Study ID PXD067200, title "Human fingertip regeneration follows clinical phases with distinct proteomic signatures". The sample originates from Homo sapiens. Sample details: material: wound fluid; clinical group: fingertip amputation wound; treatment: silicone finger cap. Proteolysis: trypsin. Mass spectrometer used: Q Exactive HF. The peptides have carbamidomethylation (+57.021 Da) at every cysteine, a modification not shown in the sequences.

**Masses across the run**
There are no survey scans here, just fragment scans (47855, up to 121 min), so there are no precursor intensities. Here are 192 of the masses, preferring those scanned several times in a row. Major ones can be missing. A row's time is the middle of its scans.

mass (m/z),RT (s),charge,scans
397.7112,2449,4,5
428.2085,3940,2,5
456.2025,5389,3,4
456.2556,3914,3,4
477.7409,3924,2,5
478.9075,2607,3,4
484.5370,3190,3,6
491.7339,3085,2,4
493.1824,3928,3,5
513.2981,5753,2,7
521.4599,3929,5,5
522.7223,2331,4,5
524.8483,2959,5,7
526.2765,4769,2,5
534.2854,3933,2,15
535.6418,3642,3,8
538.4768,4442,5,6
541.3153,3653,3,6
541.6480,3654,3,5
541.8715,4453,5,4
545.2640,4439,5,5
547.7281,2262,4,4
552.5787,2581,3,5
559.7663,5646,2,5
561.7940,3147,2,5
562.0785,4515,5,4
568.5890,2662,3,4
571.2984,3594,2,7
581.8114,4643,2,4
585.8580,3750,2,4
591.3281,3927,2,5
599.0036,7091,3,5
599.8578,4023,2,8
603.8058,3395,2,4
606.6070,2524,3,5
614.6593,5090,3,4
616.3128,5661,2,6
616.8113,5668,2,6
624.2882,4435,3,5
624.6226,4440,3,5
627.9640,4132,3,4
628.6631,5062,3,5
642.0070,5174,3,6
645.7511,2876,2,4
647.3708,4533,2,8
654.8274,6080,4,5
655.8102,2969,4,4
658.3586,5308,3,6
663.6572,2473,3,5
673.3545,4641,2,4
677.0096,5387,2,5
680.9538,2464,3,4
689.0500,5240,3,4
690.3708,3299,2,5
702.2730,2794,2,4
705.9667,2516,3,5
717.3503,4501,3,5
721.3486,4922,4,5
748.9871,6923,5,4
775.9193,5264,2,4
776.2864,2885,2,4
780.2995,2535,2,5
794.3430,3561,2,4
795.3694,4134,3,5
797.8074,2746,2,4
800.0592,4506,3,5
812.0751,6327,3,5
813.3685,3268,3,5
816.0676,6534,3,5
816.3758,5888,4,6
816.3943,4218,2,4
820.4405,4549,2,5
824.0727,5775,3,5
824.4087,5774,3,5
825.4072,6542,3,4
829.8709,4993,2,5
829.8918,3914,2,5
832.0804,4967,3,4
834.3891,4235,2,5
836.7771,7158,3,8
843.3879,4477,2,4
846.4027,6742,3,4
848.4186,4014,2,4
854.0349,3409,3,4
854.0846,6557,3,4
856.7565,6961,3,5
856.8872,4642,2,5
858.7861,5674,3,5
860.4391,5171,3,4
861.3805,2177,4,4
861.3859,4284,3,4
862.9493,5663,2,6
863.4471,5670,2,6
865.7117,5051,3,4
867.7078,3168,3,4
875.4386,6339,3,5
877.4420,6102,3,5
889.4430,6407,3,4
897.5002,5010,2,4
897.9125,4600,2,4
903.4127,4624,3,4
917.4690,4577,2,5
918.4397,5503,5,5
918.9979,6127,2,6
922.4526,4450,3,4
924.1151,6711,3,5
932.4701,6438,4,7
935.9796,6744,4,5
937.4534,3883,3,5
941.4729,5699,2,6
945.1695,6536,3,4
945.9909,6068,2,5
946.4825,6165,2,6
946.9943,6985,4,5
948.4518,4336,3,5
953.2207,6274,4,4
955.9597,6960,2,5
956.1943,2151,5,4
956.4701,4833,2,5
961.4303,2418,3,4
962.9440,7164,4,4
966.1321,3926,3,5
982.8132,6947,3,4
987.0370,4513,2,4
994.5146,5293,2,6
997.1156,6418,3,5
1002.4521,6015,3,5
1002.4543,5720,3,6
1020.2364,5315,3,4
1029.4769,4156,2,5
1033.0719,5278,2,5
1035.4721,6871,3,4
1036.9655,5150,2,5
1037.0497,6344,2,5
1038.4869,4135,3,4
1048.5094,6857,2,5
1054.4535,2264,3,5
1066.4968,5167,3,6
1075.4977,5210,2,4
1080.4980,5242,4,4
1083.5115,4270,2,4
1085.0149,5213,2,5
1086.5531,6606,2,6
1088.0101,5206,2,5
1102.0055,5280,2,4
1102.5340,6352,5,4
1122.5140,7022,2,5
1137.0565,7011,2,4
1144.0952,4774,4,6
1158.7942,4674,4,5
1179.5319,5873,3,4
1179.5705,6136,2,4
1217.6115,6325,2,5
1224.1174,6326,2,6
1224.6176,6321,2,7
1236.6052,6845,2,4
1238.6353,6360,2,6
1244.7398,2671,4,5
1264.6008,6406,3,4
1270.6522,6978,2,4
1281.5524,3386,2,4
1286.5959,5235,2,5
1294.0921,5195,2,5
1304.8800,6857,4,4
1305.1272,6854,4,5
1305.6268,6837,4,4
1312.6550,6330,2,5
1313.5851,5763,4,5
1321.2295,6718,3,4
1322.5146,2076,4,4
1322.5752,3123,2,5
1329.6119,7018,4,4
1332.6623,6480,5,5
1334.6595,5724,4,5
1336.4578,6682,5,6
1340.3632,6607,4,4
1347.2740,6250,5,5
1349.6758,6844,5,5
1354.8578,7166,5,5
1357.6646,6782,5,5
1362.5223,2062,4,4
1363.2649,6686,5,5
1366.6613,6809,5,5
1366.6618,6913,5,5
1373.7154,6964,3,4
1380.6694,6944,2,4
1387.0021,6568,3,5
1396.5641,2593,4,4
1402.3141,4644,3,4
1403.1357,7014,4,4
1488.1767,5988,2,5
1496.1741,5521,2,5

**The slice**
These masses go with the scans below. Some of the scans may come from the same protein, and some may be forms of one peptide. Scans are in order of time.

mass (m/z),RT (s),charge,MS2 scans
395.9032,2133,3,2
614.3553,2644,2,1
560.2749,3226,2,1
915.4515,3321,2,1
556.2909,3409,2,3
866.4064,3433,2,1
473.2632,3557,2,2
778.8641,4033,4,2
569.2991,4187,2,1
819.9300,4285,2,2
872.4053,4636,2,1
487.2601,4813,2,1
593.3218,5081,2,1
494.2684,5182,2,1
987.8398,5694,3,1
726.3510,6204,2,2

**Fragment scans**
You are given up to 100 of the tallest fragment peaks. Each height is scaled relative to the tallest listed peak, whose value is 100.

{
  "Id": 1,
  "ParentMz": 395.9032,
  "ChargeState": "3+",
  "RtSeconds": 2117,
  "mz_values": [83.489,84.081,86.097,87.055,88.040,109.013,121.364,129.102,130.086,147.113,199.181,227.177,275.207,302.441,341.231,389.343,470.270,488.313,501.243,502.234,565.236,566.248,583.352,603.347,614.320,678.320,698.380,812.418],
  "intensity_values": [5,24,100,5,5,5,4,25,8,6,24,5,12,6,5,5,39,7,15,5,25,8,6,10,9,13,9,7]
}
Identified fragments:
y1 +K	147.113
y2 +K	275.207
y4 +NV	488.313
y5 +D	603.347
b3 +LRA	341.231
b4 +E	470.270
b5 +I	583.352
b6 +D	698.380
b7 +N	812.418
y1-H2O	129.102
y1-NH3	130.086
immonium K-NH3	84.081
immonium L/I	86.097
immonium N	87.055
immonium D	88.040
Peptide: LRAEIDNVKK
ID confidence: secure, 99%
Source protein: Keratin, type II cytoskeletal 5 (KRT5, P13647) (or a close relative)

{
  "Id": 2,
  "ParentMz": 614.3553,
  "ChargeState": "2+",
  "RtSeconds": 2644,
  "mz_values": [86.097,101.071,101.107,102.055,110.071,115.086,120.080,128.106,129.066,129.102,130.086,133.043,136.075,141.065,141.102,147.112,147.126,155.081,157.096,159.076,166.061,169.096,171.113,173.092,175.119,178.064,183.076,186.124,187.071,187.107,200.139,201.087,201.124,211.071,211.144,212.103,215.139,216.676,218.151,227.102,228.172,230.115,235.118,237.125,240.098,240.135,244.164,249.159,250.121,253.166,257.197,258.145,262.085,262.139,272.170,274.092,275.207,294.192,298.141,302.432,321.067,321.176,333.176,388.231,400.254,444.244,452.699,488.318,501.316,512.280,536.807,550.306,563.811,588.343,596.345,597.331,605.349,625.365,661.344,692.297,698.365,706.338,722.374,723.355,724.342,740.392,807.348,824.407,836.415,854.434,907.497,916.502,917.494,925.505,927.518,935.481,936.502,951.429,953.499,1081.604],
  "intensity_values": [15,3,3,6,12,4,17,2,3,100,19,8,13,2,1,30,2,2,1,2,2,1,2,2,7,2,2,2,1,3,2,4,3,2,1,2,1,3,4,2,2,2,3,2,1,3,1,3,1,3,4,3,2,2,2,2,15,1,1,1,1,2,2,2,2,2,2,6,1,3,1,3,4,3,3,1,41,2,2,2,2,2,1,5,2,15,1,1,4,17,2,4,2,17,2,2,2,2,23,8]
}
Relative to scan 1, this peptide measures about 42.01 Da heavier. Shared peaks include that scan's y1, y2 and y4. Shifted by that mass: scan 1's b4 to 512.280, b5 to 625.365, b6 to 740.392, b7 to 854.434.
Identified fragments:
y1 +K	147.112
y2 +K	275.207
y4 +NV	488.318
y8	916.502
y9^2+ +R	536.807
b4	512.280
b5 +I	625.365
b6 +D	740.392
b7 +N	854.434
b8 +V	953.499
b9 +K	1081.604
y1-H2O	129.102
y1-NH3	130.086
y2-H2O	257.197
b2-H2O	294.192
b7-H2O	836.415
a1	128.106
a8	925.505
prec-H2O^2+	605.349
immonium L/I	86.097
immonium K	101.107
immonium E	102.055
Peptide: (+42.01)-LRAEIDNVKK
ID confidence: probable, 85%
Source protein: Keratin, type II cytoskeletal 5 (KRT5, P13647) (or a close relative)

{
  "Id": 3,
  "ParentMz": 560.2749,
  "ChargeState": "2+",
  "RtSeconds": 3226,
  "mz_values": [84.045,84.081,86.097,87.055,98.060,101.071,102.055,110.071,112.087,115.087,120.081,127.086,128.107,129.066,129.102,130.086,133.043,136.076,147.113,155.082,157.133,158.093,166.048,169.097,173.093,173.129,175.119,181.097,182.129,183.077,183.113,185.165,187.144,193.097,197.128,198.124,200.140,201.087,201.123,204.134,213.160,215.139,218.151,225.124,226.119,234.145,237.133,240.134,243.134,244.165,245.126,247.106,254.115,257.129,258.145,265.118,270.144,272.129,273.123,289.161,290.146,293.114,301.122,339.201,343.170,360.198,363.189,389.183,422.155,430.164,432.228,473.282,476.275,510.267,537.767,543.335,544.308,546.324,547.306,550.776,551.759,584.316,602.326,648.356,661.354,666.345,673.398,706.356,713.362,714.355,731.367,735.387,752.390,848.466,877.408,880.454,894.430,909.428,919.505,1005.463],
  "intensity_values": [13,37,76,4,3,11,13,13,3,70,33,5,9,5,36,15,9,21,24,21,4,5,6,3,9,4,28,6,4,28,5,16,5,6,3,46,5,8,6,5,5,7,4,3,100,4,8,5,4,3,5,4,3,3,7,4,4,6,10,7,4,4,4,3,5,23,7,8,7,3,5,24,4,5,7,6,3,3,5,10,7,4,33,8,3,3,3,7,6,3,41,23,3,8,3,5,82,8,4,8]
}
Identified fragments:
y1 +R	175.119
y2 +N	289.161
y3 +A	360.198
y4 +I	473.282
y5 +E	602.326
y6 +E	731.367
y7 +Y	894.430
b1 +(+26.02)-A	98.060
b2 +Q	226.119
b3 +Y	389.183
y1-NH3	158.093
y3-NH3	343.170
y5-H2O	584.316
y6-H2O	713.362
y7-NH3	877.408
y8-NH3	1005.463
a2	198.124
prec-NH3^2+	551.759
internal EI-CO	215.139
internal EI-H2O	225.124
internal EI	243.134
internal YE-CO	265.118
internal YE	293.114
internal YEE	422.155
immonium E-H2O	84.045
immonium L/I	86.097
immonium N	87.055
immonium Q	101.071
immonium E	102.055
immonium R-NH3	112.087
immonium Y	136.076
Peptide: (+26.02)-AQYEEIANR
ID confidence: probable, 90%
Source protein: Keratin, type II cytoskeletal 5 (KRT5, P13647) (or a close relative)

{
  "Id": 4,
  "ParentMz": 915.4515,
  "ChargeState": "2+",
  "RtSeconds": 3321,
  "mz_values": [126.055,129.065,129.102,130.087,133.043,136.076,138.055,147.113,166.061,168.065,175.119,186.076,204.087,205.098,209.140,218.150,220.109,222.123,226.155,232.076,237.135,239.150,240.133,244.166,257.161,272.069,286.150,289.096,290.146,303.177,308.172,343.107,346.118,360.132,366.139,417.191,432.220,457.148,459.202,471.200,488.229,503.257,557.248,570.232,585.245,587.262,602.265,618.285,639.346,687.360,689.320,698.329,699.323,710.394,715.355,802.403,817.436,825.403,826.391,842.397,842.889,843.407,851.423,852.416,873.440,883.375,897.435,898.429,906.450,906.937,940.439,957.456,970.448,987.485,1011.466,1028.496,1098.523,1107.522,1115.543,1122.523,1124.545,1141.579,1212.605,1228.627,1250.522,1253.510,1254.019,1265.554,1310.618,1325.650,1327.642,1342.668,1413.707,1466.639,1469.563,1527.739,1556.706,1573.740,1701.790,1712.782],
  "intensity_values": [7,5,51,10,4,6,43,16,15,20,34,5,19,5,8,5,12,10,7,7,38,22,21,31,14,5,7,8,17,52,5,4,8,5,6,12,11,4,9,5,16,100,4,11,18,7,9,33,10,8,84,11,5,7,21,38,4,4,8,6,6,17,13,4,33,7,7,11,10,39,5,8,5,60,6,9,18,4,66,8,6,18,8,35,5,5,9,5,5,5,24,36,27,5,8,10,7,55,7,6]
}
Identified fragments:
y1 +R	175.119
y2 +Q	303.177
y3 +E	432.220
y4 +A	503.257
y5 +D	618.285
y6 +A	689.320
y7 +I	802.403
y8 +A	873.440
y9 +N	987.485
y10 +Q	1115.543
y11 +L	1228.627
y12 +N	1342.668
y13 +A	1413.707
y14 +C	1573.740
y15 +Q	1701.790
b2 +KQ	257.161
b3 +C	417.191
b4 +A	488.229
b5 +N	602.265
b6 +L	715.355
b7 +Q	843.407
b8 +N	957.456
b9 +A	1028.496
b10 +I	1141.579
b11 +A	1212.605
b12 +D	1327.642
y2-NH3	286.150
y10-NH3	1098.523
y12-NH3	1325.650
y14-NH3	1556.706
y15-H2O^2+	842.397
y15-NH3^2+	842.889
b2-H2O	239.150
b2-NH3	240.133
b4-NH3	471.200
b5-NH3	585.245
b6-NH3	698.329
b7-H2O	825.403
b7-NH3	826.391
b8-NH3	940.439
b9-NH3	1011.466
b10-NH3	1124.545
b12-NH3	1310.618
a6	687.360
prec-H2O^2+	906.450
prec-NH3^2+	906.937
internal CA	232.076
internal QC	289.096
internal CAN	346.118
internal QCA	360.132
internal CANL	459.202
immonium C(cam)	133.043
Peptide: KQCANLQNAIADAEQR
ID confidence: secure, 99%
Source protein: Keratin, type II cytoskeletal 5 (KRT5, P13647) (or a close relative)

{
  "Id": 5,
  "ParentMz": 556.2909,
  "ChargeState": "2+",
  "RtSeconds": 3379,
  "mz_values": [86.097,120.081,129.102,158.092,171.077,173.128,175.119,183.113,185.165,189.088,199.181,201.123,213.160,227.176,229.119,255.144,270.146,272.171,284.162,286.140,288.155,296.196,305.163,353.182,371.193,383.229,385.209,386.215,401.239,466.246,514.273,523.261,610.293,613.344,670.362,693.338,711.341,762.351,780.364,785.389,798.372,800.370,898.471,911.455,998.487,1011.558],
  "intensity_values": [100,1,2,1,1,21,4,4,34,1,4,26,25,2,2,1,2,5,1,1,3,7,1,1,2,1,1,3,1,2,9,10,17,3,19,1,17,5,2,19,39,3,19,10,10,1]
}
Identified fragments:
y1 +R	175.119
y5	523.261
y6 +S	610.293
y7 +T	711.341
y8 +S	798.372
y9 +I	911.455
y10 +S	998.487
b2 +IS	201.123
b4 +IS	401.239
y1-NH3	158.092
y2-NH3	305.163
y8-H2O	780.364
b2-H2O	183.113
b3-H2O	296.196
b4-H2O	383.229
a2	173.128
internal ST-H2O	171.077
internal ST	189.088
internal SIS-H2O	270.146
internal SIS	288.155
immonium L/I	86.097
immonium F	120.081
Peptide: ISISTSGGSFR
ID confidence: secure, 99%
Source protein: Keratin, type II cytoskeletal 5 (KRT5, P13647) (or a close relative)
Likely co-fragmented peptide: VLLDGVQNPR [z=2] - b2 213.160, y2 272.171, y3 386.215, y4 514.273, y5 613.344, y6 670.362, y7 785.389, y8 898.471, y9 1011.558

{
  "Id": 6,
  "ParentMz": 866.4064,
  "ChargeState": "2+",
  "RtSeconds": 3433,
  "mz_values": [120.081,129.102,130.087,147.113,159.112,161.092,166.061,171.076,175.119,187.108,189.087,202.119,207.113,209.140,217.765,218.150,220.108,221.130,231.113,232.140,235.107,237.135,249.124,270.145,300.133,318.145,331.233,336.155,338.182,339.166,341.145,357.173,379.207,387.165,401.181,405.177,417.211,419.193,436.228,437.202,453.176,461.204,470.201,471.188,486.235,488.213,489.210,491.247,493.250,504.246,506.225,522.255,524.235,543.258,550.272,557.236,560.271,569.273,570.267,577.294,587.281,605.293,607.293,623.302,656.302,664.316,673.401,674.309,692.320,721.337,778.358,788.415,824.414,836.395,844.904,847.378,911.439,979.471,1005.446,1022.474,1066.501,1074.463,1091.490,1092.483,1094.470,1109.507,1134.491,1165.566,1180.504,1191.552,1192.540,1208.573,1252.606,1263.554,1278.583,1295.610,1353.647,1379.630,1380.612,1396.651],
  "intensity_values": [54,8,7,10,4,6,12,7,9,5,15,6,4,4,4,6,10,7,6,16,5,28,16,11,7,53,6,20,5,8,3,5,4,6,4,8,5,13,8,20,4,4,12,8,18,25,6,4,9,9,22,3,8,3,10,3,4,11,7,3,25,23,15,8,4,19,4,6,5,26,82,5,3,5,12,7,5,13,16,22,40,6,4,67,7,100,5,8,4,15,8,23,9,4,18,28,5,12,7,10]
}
Identified fragments:
y1 +R	175.119
y2 +G	232.140
y3 +F	379.207
y4 +G	436.228
y5 +G	493.250
y6 +G	550.272
y7 +G	607.293
y8 +G	664.316
y9 +G	721.337
y10 +G	778.358
y12 +R(+0.98)S	1022.474
y13 +S	1109.507
y14 +V	1208.573
y15 +S	1295.610
y16 +T	1396.651
b2 +TS	189.087
b3 +F	336.155
b4 +T	437.202
b5 +S	524.235
b6 +V	623.302
y11-H2O	847.378
y12-NH3	1005.446
y13-H2O	1091.490
y13-NH3	1092.483
y14-NH3	1191.552
y16-NH3	1379.630
b2-H2O	171.076
b3-H2O	318.145
b4-H2O	419.193
b5-H2O	506.225
b6-H2O	605.293
b7-H2O	692.320
a2	161.092
internal SV-CO	159.112
internal SV	187.108
internal SF-CO	207.113
internal FT-CO	221.130
internal FT-H2O	231.113
internal SF	235.107
internal FT	249.124
immonium F	120.081
Peptide: TSFTSVSR(+0.98)SGGGGGGGFGR
ID confidence: probable, 90%
Source protein: Keratin, type II cytoskeletal 5 (KRT5, P13647) (or a close relative)

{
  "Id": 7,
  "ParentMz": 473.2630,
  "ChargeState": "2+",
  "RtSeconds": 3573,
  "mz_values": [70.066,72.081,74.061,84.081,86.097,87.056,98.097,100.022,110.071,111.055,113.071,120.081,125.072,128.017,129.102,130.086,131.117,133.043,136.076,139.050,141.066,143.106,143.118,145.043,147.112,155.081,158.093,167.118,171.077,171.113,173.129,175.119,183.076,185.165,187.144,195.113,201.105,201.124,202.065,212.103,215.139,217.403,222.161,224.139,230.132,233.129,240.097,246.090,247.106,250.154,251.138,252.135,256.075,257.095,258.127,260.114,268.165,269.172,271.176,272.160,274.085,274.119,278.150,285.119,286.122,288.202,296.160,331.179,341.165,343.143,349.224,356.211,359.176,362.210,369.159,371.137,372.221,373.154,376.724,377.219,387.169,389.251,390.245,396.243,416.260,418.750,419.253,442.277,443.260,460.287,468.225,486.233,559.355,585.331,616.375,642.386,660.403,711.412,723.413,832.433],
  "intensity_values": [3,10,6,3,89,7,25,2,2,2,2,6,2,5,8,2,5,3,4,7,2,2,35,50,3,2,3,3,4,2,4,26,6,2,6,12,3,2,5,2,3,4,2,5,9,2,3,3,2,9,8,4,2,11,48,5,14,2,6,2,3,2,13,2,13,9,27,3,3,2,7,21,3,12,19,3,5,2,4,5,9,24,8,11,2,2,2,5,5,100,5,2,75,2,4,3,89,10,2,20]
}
Identified fragments:
y1 +R	175.119
y2 +L	288.202
y3 +T	389.251
y4 +A	460.287
y5 +V	559.355
y6 +T	660.403
b3 +MPG	286.122
b4 +T	387.169
b5 +V	486.233
y1-NH3	158.093
y2-NH3	271.176
y3-NH3	372.221
y4-H2O	442.277
y4-NH3	443.260
y6-H2O	642.386
b4-H2O	369.159
b5-H2O	468.225
a2	201.105
a3	258.127
a4	359.176
internal VA-CO	143.118
internal PG	155.081
internal VA	171.113
internal TV-CO	173.129
internal TL-CO	187.144
internal TV	201.124
internal TL	215.139
internal TVA	272.160
immonium P	70.066
immonium V	72.081
immonium T	74.061
immonium L/I	86.097
Peptide: MPGTVATLR
ID confidence: secure, 99%
Source protein: Transmembrane protein 198 (TMEM198, Q66K66)

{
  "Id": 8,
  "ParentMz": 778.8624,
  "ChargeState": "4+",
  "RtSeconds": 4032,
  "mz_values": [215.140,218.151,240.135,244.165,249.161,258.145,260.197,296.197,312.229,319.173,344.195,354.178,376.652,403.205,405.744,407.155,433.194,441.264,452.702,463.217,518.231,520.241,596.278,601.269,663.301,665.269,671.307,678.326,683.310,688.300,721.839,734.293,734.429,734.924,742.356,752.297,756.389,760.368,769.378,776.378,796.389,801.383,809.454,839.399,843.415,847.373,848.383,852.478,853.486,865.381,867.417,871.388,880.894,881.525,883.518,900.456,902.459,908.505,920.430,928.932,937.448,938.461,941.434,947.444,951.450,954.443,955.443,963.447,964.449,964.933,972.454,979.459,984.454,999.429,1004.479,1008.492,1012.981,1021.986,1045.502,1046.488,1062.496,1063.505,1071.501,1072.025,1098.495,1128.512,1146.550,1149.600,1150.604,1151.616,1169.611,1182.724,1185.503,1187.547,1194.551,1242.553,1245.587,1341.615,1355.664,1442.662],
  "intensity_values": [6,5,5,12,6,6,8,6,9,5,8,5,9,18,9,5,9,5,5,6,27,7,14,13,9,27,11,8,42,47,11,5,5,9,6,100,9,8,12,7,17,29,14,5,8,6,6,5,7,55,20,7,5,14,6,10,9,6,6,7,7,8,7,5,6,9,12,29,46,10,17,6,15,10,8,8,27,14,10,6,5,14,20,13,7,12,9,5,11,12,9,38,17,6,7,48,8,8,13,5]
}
Identified fragments: -
Peptide: unidentified

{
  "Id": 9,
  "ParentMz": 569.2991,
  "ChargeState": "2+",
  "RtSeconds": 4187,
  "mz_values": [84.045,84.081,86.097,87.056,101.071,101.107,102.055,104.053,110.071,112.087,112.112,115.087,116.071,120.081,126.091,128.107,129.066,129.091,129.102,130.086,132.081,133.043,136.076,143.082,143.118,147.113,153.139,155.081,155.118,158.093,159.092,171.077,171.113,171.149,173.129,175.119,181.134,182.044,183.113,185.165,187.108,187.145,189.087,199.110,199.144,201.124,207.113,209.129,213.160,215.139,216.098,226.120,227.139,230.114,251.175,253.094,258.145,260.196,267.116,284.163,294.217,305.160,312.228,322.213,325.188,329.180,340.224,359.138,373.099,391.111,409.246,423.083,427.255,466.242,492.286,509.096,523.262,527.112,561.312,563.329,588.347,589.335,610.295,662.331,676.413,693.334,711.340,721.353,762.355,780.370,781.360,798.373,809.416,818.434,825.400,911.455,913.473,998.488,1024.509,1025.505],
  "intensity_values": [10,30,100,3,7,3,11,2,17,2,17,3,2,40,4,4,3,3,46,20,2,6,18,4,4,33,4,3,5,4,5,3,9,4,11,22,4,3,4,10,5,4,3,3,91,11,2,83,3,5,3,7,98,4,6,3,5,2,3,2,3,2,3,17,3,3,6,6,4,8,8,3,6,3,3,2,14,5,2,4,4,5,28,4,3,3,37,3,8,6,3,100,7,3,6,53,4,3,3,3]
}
Against scan 5, the neutral mass is about 26.02 Da heavier. The peaks in common include scan 5's y1, y5, y6, y7, y8, y9 and y10. Moved by the same mass: scan 5's b2 to 227.139, b4 to 427.255.
Identified fragments:
y1 +R	175.119
y4 +GSF	466.242
y5 +G	523.262
y6 +S	610.295
y7 +T	711.340
y8 +S	798.373
y9 +I	911.455
y10 +S	998.488
b2 +(+26.02)-IS	227.139
b3 +I	340.224
b4 +S	427.255
y1-NH3	158.093
y2-NH3	305.160
y7-H2O	693.334
y8-H2O	780.370
b2-H2O	209.129
b3-H2O	322.213
b4-H2O	409.246
a1	112.112
a2	199.144
a3	312.228
internal ST-H2O	171.077
internal SI-CO	173.129
internal SI-H2O	183.113
internal ST	189.087
internal SI	201.124
immonium L/I	86.097
immonium R-NH3	112.087
immonium F	120.081
Peptide: (+26.02)-ISISTSGGSFR
ID confidence: probable, 85%
Source protein: Keratin, type II cytoskeletal 5 (KRT5, P13647) (or a close relative)

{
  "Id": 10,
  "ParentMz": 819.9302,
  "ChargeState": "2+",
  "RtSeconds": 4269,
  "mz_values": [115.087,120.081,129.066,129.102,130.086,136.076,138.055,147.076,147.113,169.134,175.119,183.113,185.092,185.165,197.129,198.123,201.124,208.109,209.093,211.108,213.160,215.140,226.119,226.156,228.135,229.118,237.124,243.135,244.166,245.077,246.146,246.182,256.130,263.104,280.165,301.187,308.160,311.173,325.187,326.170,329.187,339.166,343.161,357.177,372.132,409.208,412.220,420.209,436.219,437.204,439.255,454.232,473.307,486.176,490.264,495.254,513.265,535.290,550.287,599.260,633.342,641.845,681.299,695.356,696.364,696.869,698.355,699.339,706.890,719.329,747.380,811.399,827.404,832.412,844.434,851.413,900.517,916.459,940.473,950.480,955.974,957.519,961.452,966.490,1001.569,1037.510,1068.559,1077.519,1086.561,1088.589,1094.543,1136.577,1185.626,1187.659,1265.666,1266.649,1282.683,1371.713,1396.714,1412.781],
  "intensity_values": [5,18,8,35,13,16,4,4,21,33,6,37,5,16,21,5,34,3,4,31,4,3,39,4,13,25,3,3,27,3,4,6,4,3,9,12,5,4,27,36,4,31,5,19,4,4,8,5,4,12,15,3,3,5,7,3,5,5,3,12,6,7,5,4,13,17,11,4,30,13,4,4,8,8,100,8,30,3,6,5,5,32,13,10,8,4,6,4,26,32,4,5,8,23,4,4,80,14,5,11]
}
Identified fragments:
y1 +K	147.113
y2 +V	246.182
y4 +NL	473.307
y5 +C	633.342
y6 +N	747.380
y7 +P	844.434
y8 +L	957.519
y9 +E	1086.561
y10 +V	1185.626
y11 +P	1282.683
y11^2+	641.845
b2 +EV	229.118
b3 +Q	357.177
b4 +P	454.232
y1-H2O	129.102
y1-NH3	130.086
y7-NH3	827.404
y9-H2O	1068.559
y11-NH3	1265.666
y12-H2O^2+	696.869
b2-H2O	211.108
b3-H2O	339.166
b4-H2O	436.219
b4-NH3	437.204
b5-H2O	535.290
a2	201.124
internal PVE-H2O	308.160
internal VQP	325.187
internal PVE	326.170
internal PNC	372.132
internal PVEL	439.255
internal PNCN	486.176
internal PNCNL	599.260
Peptide: EVQPVELPNCNLVK
ID confidence: secure, 99%
Source protein: Serum paraoxonase/arylesterase 1 (PON1, P27169)
Likely co-fragmented peptide: KVPQVSTPTLVEVSR [z=2] - y1 175.119, y4 490.264, y8 900.517, y9 1001.569, y10 1088.589, y11 1187.659, y13 1412.781

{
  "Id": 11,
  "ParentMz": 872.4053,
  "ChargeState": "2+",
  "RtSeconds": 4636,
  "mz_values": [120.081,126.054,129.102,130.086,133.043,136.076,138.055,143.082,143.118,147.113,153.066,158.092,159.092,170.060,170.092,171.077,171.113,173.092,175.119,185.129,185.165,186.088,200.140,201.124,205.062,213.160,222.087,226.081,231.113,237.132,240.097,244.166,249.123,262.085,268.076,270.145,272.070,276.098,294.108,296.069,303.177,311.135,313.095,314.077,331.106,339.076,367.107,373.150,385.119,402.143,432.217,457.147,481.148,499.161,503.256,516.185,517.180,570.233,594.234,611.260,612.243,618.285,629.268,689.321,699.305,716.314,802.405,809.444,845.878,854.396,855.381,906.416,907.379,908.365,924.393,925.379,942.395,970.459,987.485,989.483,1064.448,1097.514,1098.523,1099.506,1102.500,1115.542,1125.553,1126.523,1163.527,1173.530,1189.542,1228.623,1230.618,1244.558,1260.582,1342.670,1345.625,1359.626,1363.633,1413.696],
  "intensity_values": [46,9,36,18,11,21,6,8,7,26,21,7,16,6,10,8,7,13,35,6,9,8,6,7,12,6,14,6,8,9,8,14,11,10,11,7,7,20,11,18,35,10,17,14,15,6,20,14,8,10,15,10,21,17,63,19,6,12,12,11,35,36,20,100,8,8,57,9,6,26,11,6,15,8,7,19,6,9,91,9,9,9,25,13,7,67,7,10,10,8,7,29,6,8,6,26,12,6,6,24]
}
Identified fragments:
y1 +R	175.119
y2 +Q	303.177
y3 +E	432.217
y4 +A	503.256
y5 +D	618.285
y6 +A	689.321
y7 +I	802.405
y9 +NA	987.485
y10 +Q	1115.542
y11 +L	1228.623
y12 +N	1342.670
y13 +A	1413.696
b1 +(+42.01)-Q	171.077
b2 +C	331.106
b3 +A	402.143
b4 +N	516.185
b5 +L	629.268
b8 +QNA	942.395
b10 +IA	1126.523
y1-NH3	158.092
y9-NH3	970.459
y10-NH3	1098.523
b2-H2O	313.095
b2-NH3	314.077
b3-NH3	385.119
b4-NH3	499.161
b5-H2O	611.260
b5-NH3	612.243
b8-H2O	924.393
b8-NH3	925.379
a1	143.082
internal AI	185.129
internal AN	186.088
immonium C(cam)	133.043
Peptide: (+42.01)-QCANLQNAIADAEQR
ID confidence: uncertain, 40%
Source protein: Keratin, type II cytoskeletal 5 (KRT5, P13647) (or a close relative), if the peptide is right

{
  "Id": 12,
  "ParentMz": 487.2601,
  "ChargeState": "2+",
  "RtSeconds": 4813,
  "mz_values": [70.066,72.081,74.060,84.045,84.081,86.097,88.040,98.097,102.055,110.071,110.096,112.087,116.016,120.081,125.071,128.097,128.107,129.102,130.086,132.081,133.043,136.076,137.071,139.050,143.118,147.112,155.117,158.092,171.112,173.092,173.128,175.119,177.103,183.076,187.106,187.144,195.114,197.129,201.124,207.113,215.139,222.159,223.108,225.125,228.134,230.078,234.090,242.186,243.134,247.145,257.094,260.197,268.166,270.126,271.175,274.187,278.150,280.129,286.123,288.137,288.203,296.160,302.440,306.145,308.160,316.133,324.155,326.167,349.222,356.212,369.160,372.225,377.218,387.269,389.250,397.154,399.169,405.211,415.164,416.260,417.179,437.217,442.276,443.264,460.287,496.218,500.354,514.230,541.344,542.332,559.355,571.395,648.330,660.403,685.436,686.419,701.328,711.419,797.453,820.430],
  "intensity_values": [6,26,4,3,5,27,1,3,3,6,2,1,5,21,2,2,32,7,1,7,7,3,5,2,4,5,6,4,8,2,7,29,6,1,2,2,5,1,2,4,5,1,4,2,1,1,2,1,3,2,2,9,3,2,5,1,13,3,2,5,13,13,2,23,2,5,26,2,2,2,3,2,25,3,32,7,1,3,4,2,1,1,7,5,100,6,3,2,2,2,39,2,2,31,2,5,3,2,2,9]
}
Compared with scan 7, this peptide measures about 27.99 Da heavier. The peaks in common include that scan's y1, y2, y3, y4, y5 and y6. Moved by the same mass: that scan's b4 to 415.164, b5 to 514.230.
Identified fragments:
y1 +R	175.119
y2 +L	288.203
y3 +T	389.250
y4 +A	460.287
y5 +V	559.355
y6 +T	660.403
b2 +(+27.99)-MP	257.094
b4 +GT	415.164
b5 +V	514.230
y1-NH3	158.092
y2-NH3	271.175
y3-NH3	372.225
y4-H2O	442.276
y4-NH3	443.264
y5-H2O	541.344
y5-NH3	542.332
y8-NH3	797.453
b4-H2O	397.154
b5-H2O	496.218
a3	286.123
internal VA-CO	143.118
internal VA	171.112
internal AT	173.092
internal TV-CO	173.128
internal TL-CO	187.144
internal TL-H2O	197.129
internal TV	201.124
internal TL	215.139
immonium P	70.066
immonium V	72.081
immonium T	74.060
immonium L/I	86.097
immonium R-NH3	112.087
Peptide: (+27.99)-MPGTVATLR
ID confidence: probable, 90%
Source protein: Transmembrane protein 198 (TMEM198, Q66K66)

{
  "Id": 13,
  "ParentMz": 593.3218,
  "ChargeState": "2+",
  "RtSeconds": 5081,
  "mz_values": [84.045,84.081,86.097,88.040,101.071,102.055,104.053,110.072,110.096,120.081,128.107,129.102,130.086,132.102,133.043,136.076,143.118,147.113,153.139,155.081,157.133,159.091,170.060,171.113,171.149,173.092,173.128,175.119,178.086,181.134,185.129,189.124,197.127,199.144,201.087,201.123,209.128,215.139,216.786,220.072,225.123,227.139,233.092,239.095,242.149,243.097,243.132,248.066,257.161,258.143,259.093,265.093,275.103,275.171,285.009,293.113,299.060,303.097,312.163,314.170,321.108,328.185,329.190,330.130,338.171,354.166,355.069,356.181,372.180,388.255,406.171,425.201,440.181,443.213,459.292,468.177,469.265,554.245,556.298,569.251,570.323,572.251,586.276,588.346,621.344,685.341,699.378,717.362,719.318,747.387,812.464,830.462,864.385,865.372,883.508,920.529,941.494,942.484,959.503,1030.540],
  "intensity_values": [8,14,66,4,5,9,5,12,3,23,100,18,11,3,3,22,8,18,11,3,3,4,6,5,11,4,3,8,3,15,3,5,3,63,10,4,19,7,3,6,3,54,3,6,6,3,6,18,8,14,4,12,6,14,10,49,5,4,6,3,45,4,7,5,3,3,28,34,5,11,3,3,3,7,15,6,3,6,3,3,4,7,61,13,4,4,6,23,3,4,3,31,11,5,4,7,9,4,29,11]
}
Identified fragments:
y1 +K	147.113
y2 +Q	275.171
y3 +L	388.255
y4 +A	459.292
y7 +LEE	830.462
y8 +E	959.503
y9 +A	1030.540
b2 +(+42.01)-LA	227.139
b3 +E	356.181
b4 +L	469.265
y1-H2O	129.102
y1-NH3	130.086
y2-H2O	257.161
y2-NH3	258.143
y5-H2O	570.323
y8-H2O	941.494
y8-NH3	942.484
b2-H2O	209.128
b3-H2O	338.171
a1	128.107
a2	199.144
a3	328.185
internal AL-CO	157.133
internal AE-CO	173.092
internal AL	185.129
internal AE	201.087
internal EL-CO	215.139
internal EL-H2O	225.123
internal LQ	242.149
internal EL	243.132
internal EE	259.093
internal AEL	314.170
internal EEA	330.130
internal AELE	443.213
immonium E-H2O	84.045
immonium K-NH3	84.081
immonium L/I	86.097
immonium Q	101.071
immonium E	102.055
Peptide: (+42.01)-LAELEEALQK
ID confidence: favoured, 80%
Source protein: Keratin, type II cytoskeletal 5 (KRT5, P13647) (or a close relative), if the peptide is right

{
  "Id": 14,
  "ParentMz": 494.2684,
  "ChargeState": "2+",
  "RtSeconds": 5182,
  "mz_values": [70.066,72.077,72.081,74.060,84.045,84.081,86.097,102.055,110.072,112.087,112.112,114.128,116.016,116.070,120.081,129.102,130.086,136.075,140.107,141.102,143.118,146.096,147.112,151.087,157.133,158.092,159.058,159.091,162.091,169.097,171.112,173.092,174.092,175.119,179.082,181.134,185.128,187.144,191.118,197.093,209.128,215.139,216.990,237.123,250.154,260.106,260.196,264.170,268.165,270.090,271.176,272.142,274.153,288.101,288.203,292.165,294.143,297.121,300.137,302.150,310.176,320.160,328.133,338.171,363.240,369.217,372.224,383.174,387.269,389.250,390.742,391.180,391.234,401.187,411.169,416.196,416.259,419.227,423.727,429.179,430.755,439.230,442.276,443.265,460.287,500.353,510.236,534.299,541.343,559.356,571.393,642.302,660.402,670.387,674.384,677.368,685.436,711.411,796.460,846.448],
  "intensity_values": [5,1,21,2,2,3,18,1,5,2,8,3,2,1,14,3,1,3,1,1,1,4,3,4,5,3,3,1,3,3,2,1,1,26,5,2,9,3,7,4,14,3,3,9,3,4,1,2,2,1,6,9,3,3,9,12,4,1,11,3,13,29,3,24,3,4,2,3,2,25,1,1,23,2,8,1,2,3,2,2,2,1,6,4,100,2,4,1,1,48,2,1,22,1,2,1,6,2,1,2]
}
Compared with scan 7, the neutral mass is about 42.01 Da heavier. Recurring here: that scan's y1, y2, y3, y4, y5 and y6. Shifted by that mass: that scan's b3 to 328.133, b4 to 429.179.
Identified fragments:
y1 +R	175.119
y2 +L	288.203
y3 +T	389.250
y4 +A	460.287
y5 +V	559.356
y6 +T	660.402
b3 +(+42.01)-MPG	328.133
b4 +T	429.179
y1-NH3	158.092
y2-NH3	271.176
y3-NH3	372.224
y4-H2O	442.276
y4-NH3	443.265
y5-H2O	541.343
y8-H2O	796.460
b4-H2O	411.169
b5-H2O	510.236
a3	300.137
a4	401.187
internal VA-CO	143.118
internal VA	171.112
internal AT	173.092
internal TL-CO	187.144
internal TL	215.139
immonium P	70.066
immonium V	72.081
immonium T	74.060
immonium L/I	86.097
immonium R-NH3	112.087
Peptide: (+42.01)-MPGTVATLR
ID confidence: secure, 99%
Source protein: Transmembrane protein 198 (TMEM198, Q66K66)

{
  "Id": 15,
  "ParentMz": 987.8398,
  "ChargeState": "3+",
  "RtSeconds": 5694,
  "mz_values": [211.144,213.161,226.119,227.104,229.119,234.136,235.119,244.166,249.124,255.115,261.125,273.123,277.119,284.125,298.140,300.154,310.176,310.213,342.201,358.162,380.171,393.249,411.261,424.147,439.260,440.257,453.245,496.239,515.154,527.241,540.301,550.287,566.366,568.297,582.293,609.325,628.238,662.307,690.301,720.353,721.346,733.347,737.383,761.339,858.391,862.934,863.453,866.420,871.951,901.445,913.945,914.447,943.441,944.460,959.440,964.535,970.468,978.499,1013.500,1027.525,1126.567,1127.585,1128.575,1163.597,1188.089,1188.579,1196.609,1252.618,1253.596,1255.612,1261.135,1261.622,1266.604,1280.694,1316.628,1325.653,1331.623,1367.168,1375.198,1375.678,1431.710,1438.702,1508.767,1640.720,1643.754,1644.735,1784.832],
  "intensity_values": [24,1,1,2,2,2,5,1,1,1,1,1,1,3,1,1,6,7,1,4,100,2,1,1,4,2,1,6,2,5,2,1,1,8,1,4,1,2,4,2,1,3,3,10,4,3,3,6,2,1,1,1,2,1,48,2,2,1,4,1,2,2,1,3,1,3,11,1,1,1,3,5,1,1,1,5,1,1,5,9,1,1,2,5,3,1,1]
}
Identified fragments: -
Peptide: no peptide assigned

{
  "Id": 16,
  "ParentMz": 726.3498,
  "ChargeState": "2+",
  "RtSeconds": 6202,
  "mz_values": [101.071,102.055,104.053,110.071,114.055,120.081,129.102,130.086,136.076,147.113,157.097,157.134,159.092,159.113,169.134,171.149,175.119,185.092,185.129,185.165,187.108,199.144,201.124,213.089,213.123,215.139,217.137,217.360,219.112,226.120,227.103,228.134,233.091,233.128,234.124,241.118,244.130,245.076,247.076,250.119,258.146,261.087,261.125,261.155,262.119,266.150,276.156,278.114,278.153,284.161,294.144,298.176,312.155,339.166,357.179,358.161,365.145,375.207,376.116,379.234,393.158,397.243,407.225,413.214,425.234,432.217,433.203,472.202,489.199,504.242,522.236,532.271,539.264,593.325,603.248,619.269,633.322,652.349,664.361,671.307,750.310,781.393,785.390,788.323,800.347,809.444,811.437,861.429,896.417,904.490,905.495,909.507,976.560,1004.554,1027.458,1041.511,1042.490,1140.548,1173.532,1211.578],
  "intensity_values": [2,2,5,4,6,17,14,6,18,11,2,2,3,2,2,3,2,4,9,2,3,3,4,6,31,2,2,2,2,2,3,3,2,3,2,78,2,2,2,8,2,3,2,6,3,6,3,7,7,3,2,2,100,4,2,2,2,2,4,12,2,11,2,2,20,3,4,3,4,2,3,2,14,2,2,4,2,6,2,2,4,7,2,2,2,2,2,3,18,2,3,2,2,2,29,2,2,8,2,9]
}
Identified fragments:
y1 +K	147.113
y2 +M	278.153
y4 +NF	539.264
y5 +I	652.349
y6 +E	781.393
y7 +D	896.417
y9 +LM	1140.548
y10 +A	1211.578
b2 +(+26.02)-VD	241.118
b3 +A	312.155
b6 +LMD	671.307
b7 +E	800.347
y1-H2O	129.102
y1-NH3	130.086
y2-NH3	261.125
y4-NH3	522.236
b3-H2O	294.144
b4-H2O	407.225
a2	213.123
a3	284.161
internal AL-CO	157.134
internal AL	185.129
internal IN	228.134
internal NF-CO	234.124
internal DE	245.076
internal MD	247.076
internal NF	262.119
internal EIN-H2O	339.166
internal EIN	357.179
internal DEI	358.161
internal MDE	376.116
internal NFM	393.158
internal DEIN	472.202
internal LMDE	489.199
internal EINF	504.242
immonium E	102.055
immonium M	104.053
immonium F	120.081
Peptide: (+26.02)-VDALMDEINFMK
ID confidence: probable, 85%
Source protein: Keratin, type II cytoskeletal 5 (KRT5, P13647) (or a close relative)

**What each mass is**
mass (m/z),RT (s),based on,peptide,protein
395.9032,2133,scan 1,LRAEIDNVKK,KRT5 (or a close relative)
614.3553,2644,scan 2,(+42.01)-LRAEIDNVKK,KRT5 (or a close relative)
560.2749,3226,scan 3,(+26.02)-AQYEEIANR,KRT5 (or a close relative)
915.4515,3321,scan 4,KQCANLQNAIADAEQR,KRT5 (or a close relative)
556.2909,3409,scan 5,ISISTSGGSFR,KRT5 (or a close relative)
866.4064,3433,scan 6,TSFTSVSR(+0.98)SGGGGGGGFGR,KRT5 (or a close relative)
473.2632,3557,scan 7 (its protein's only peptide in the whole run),MPGTVATLR,TMEM198 (rests on one peptide)
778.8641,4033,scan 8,unknown,-
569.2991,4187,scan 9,(+26.02)-ISISTSGGSFR,KRT5 (or a close relative)
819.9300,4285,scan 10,EVQPVELPNCNLVK,PON1
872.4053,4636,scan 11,(+42.01)-QCANLQNAIADAEQR (only a guess),"KRT5 (or a close relative), if the peptide is right"
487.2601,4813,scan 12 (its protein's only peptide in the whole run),(+27.99)-MPGTVATLR,TMEM198 (rests on one peptide)
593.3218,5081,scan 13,(+42.01)-LAELEEALQK (uncertain),"KRT5 (or a close relative), if the peptide is right"
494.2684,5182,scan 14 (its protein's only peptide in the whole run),(+42.01)-MPGTVATLR,TMEM198 (rests on one peptide)
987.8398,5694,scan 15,unknown,-
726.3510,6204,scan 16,(+26.02)-VDALMDEINFMK,KRT5 (or a close relative)

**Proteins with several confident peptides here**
- Scans 1, 2, 3, 4, 5, 6, 9 and 16: 6 peptides of Keratin, type II cytoskeletal 5 (KRT5, P13647). These scans cover residues 30-48, 74-84, 293-304, 344-352 and 396-420 of its 590 residues. Scans 11 and 13 may belong here too.